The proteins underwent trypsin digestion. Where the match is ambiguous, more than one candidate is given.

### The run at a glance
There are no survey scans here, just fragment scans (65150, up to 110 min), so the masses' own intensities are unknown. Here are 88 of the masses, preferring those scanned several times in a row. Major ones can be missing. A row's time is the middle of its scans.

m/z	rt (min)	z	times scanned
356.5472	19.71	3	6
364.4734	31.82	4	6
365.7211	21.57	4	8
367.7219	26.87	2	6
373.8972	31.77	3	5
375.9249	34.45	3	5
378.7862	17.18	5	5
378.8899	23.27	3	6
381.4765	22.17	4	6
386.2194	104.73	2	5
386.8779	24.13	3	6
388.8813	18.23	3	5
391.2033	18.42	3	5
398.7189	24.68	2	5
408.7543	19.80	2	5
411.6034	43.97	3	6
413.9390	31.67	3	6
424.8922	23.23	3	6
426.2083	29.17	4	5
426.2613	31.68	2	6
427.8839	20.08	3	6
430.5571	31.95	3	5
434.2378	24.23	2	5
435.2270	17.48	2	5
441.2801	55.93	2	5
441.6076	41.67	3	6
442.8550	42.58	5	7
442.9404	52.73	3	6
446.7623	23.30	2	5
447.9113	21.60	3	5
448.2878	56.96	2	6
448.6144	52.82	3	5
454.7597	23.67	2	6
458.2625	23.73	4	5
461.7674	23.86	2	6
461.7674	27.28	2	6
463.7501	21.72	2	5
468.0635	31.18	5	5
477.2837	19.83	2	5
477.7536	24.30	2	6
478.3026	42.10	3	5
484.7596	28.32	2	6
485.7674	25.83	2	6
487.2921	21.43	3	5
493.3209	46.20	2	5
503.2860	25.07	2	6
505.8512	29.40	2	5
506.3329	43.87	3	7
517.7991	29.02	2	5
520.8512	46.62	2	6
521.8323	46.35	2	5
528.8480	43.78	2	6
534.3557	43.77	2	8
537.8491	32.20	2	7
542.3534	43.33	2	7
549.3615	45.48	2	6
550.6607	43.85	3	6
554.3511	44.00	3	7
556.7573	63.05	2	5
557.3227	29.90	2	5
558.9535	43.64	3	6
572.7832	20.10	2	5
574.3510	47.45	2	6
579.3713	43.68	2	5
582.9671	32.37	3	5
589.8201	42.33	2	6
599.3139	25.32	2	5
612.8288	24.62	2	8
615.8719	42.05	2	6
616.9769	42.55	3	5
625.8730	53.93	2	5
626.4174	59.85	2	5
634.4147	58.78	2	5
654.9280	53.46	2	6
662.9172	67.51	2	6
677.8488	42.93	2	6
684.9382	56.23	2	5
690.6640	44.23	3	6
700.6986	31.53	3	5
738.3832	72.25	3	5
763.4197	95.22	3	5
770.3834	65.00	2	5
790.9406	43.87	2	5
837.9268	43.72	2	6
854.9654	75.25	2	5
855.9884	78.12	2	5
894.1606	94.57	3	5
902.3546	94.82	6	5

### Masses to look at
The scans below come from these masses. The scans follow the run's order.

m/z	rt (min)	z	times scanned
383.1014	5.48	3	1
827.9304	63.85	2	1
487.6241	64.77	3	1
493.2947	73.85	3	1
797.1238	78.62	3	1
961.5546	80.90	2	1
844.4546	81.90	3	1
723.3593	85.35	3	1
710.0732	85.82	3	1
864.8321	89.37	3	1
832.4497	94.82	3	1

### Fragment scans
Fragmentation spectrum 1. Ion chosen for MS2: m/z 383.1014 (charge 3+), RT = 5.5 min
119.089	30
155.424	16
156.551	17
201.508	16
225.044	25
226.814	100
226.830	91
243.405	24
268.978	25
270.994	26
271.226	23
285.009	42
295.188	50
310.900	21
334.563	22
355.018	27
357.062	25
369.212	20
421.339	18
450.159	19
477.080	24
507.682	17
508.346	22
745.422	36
Match: no confident match

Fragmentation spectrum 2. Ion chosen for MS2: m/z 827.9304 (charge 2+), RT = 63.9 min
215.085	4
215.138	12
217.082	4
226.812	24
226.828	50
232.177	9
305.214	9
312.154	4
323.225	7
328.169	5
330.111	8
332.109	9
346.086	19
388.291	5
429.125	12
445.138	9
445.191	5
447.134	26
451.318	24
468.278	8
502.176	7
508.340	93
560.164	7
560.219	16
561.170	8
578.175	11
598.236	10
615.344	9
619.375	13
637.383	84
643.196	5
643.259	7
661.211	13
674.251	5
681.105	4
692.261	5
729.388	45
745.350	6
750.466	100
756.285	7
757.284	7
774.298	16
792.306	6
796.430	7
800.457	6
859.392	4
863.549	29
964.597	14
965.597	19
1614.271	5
Match: LTDDDMTIIEGK[+304.2071] (very strong, 99%)
Peak annotations:
451.318 y1
508.340 y2
637.383 y3
750.466 y4
863.549 y5
964.597 y6
215.138 b2
445.191 b4
560.219 b5
792.306 b7
619.375 y3-H2O
312.154 b3-H2O
774.298 b7-H2O
217.082 TD internal
332.109 TDD internal
346.086 DDD internal
447.134 TDDD internal
305.214 tag ion

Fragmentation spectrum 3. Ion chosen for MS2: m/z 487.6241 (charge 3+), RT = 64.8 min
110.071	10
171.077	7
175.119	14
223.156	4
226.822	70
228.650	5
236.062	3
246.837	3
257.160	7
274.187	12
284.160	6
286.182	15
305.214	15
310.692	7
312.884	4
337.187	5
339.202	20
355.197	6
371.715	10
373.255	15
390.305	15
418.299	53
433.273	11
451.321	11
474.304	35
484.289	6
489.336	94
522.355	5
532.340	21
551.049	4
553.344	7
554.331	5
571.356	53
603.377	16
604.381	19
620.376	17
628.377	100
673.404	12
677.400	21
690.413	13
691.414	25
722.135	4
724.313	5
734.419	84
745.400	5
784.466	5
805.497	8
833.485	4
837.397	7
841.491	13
Match: [+304.2071]-IAMGGVGPTVVR (very strong, 99%)
Peak annotations:
175.119 y1
274.187 y2
373.255 y3
474.304 y4
571.356 y5
286.182 y5++
628.377 y6
784.466 y8
841.491 y9
418.299 b1
489.336 b2
620.376 b3
677.400 b4
734.419 b5
833.485 b6
257.160 y2-NH3
228.650 y4-H2O++
553.344 y5-H2O
554.331 y5-NH3
390.305 a1
805.497 a6
355.197 VGPT internal
305.214 tag ion

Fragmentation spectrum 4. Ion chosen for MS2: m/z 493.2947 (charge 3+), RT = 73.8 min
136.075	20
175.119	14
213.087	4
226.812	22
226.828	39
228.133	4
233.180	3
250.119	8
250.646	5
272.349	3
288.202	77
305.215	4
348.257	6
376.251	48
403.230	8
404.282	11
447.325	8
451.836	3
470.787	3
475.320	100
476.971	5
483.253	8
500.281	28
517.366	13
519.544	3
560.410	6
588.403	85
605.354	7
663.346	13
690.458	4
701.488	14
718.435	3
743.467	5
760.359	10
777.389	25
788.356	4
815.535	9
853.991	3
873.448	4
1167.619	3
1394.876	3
Match: [+304.2071]-AVLINYPDLR (very strong, 99%)
Peak annotations:
175.119 y1
288.202 y2
403.230 y3
500.281 y4
250.646 y4++
663.346 y5
777.389 y6
376.251 b1
475.320 b2
588.403 b3
701.488 b4
815.535 b5
483.253 y4-NH3
760.359 y6-NH3
873.448 y7-NH3
348.257 a1
447.325 a2
560.410 a3
213.087 PD internal
228.133 IN internal
136.075 Imm-Y
305.215 tag ion

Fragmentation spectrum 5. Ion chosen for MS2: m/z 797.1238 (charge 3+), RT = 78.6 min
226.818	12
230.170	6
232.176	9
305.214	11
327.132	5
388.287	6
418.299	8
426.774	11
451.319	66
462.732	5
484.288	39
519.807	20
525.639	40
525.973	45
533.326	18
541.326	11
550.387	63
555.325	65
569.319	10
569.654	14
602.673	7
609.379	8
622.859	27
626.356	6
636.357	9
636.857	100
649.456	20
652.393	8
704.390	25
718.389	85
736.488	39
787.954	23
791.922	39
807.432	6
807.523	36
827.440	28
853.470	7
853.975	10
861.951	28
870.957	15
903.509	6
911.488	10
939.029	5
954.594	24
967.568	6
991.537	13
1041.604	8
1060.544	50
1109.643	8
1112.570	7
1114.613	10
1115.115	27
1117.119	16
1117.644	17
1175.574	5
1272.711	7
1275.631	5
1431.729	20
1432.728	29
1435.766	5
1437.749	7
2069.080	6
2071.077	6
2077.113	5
Match: [+304.2071]-K[+304.2071]DDAAYYFASVVK[+304.2071] (very strong, 99%)
Peak annotations:
451.319 y1
550.387 y2
649.456 y3
736.488 y4
807.523 y5
954.594 y6
426.774 b2++
967.568 b3
484.288 b3++
519.807 b4++
1109.643 b5
555.325 b5++
1272.711 b6
636.857 b6++
1435.766 b7
718.389 b7++
791.922 b8++
827.440 b9++
870.957 b10++
861.951 b10-H2O++
911.488 b11-H2O++
327.132 YY internal
305.214 tag ion

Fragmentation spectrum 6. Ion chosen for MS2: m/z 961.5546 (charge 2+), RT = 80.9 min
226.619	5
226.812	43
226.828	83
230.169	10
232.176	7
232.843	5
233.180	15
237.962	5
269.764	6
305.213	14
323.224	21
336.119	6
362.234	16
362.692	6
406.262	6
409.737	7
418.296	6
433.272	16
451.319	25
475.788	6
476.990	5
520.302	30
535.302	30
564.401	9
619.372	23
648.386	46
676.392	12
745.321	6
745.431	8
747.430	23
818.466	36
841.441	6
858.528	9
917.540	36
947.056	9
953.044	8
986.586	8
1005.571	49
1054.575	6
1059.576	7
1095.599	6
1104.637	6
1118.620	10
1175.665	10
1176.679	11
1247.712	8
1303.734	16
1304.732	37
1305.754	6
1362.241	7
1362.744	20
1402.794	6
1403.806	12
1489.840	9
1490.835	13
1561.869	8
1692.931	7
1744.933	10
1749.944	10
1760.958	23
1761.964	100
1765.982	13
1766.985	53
Match: [+304.2071]-GASVGAAVPLSSSFLVR (very strong, 99%)
Peak annotations:
1005.571 y9
1104.637 y10
1175.665 y11
1303.734 y13
1402.794 y14
1489.840 y15
745.431 y15++
362.234 b1
433.272 b2
520.302 b3
619.372 b4
676.392 b5
747.430 b6
818.466 b7
917.540 b8
953.044 precursor-NH3++
305.213 tag ion
1490.835 y15 iso1

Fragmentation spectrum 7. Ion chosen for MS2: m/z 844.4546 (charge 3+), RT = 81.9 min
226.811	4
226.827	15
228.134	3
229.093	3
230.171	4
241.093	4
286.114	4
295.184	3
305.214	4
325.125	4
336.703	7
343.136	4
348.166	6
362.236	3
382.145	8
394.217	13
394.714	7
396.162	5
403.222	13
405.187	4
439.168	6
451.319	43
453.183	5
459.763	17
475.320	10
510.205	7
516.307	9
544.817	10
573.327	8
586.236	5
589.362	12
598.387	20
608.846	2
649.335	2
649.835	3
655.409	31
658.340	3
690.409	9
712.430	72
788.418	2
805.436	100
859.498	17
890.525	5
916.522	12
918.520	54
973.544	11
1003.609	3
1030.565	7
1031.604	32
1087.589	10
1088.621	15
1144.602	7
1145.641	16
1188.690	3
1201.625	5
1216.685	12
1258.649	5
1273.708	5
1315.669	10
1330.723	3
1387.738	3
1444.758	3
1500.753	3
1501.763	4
Match: [+304.2071]-GLNTDILGGAGGGGGGGGFGGFK[+304.2071] (very strong, 99%)
Peak annotations:
451.319 y1
598.387 y2
655.409 y3
712.430 y4
859.498 y5
916.522 y6
973.544 y7
1030.565 y8
1087.589 y9
1144.602 y10
1201.625 y11
1258.649 y12
1315.669 y13
658.340 y13++
1500.753 y16
362.236 b1
475.320 b2
589.362 b3
690.409 b4
805.436 b5
918.520 b6
1031.604 b7
1088.621 b8
1145.641 b9
1216.685 b10
1273.708 b11
1330.723 b12
1387.738 b13
1444.758 b14
788.418 b5-NH3
890.525 a6
1003.609 a7
1188.690 a10
228.134 LN internal
229.093 GGGG internal
305.214 tag ion
1501.763 y16 iso1

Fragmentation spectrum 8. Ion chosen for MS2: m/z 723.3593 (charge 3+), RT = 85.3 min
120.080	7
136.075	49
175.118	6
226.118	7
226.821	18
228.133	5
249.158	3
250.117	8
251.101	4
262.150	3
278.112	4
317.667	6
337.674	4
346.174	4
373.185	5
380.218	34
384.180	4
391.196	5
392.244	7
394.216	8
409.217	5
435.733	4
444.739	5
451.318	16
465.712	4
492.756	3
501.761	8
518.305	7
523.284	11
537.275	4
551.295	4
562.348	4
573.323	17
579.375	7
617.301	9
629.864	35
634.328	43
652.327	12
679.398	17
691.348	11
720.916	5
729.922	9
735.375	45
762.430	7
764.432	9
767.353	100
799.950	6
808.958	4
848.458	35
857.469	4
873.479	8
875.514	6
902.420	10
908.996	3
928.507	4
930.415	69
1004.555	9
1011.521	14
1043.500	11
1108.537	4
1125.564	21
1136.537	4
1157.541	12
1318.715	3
Match: [+304.2071]-SMEDYINYITPQFSR (very strong, 99%)
Peak annotations:
175.118 y1
262.150 y2
409.217 y3
537.275 y4
634.328 y5
317.667 y5++
735.375 y6
848.458 y7
1011.521 y8
1125.564 y9
392.244 b1
523.284 b2
652.327 b3
767.353 b4
930.415 b5
1043.500 b6
1157.541 b7
617.301 y5-NH3
1108.537 y9-NH3
902.420 a5
226.118 PQ internal
228.133 IN internal
250.117 NY-CO internal
278.112 NY internal
373.185 PQF internal
391.196 YIN internal
120.080 Imm-F
136.075 Imm-Y

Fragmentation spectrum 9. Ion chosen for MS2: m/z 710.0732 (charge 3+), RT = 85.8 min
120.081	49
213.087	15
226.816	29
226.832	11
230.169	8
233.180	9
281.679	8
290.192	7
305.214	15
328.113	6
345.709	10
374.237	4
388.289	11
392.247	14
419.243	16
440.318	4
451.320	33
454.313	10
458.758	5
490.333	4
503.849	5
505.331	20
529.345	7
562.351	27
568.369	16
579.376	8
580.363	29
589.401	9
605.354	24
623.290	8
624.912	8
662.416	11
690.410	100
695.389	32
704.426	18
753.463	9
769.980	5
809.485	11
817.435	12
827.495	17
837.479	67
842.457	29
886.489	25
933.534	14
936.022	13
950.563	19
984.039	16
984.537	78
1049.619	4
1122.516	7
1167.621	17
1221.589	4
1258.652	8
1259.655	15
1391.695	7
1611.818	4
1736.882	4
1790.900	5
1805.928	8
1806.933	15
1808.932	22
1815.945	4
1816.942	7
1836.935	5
Match: [+304.2071]-K[+304.2071]GLVELQEWFDR (strong, 90%)
Peak annotations:
623.290 y4
1122.516 y8
1221.589 y9
1391.695 y11
454.313 b3++
503.849 b4++
568.369 b5++
624.912 b6++
753.463 b8++
120.081 Imm-F
305.214 tag ion

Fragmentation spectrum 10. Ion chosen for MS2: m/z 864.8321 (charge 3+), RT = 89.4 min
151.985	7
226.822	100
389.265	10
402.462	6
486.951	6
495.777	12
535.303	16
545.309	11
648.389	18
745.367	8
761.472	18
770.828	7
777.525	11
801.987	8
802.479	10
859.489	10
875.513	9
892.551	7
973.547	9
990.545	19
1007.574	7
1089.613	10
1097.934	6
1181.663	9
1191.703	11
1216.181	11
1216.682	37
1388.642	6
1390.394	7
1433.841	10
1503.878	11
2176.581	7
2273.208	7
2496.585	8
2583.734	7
Match: [+304.2071]-TELLNDVAGALALDDK[+304.2071]LGR (very strong, 99%)
Peak annotations:
777.525 y4
389.265 y4++
892.551 y5
1007.574 y6
1191.703 y8
1503.878 y12
859.489 y14++
535.303 b2
648.389 b3
761.472 b4
875.513 b5
990.545 b6
1089.613 b7
495.777 y6-NH3++

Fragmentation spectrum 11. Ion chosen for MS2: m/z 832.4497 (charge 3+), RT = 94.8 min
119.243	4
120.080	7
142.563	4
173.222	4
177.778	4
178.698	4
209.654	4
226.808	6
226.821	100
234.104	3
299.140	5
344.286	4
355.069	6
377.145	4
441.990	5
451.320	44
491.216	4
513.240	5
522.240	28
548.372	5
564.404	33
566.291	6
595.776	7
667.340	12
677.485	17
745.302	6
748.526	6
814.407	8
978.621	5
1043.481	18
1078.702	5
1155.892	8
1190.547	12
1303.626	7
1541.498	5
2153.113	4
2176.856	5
Match: [+304.2071]-M[+15.9949]NTFNDFIDVTEALIK[+304.2071] (very strong, 99%)
Peak annotations:
451.320 y1
564.404 y2
677.485 y3
748.526 y4
978.621 y6
566.291 b2
667.340 b3
814.407 b4
1043.481 b6
1190.547 b7
1303.626 b8
377.145 FND internal
491.216 DFID internal
120.080 Imm-F

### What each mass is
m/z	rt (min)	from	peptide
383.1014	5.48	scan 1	not assigned
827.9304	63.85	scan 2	LTDDDMTIIEGK[+304.2071]
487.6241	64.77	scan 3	[+304.2071]-IAMGGVGPTVVR
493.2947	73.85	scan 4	[+304.2071]-AVLINYPDLR
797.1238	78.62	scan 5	[+304.2071]-K[+304.2071]DDAAYYFASVVK[+304.2071]
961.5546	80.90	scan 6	[+304.2071]-GASVGAAVPLSSSFLVR
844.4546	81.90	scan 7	[+304.2071]-GLNTDILGGAGGGGGGGGFGGFK[+304.2071]
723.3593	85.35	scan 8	[+304.2071]-SMEDYINYITPQFSR
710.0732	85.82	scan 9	[+304.2071]-K[+304.2071]GLVELQEWFDR
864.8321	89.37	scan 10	[+304.2071]-TELLNDVAGALALDDK[+304.2071]LGR
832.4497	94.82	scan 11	[+304.2071]-M[+15.9949]NTFNDFIDVTEALIK[+304.2071]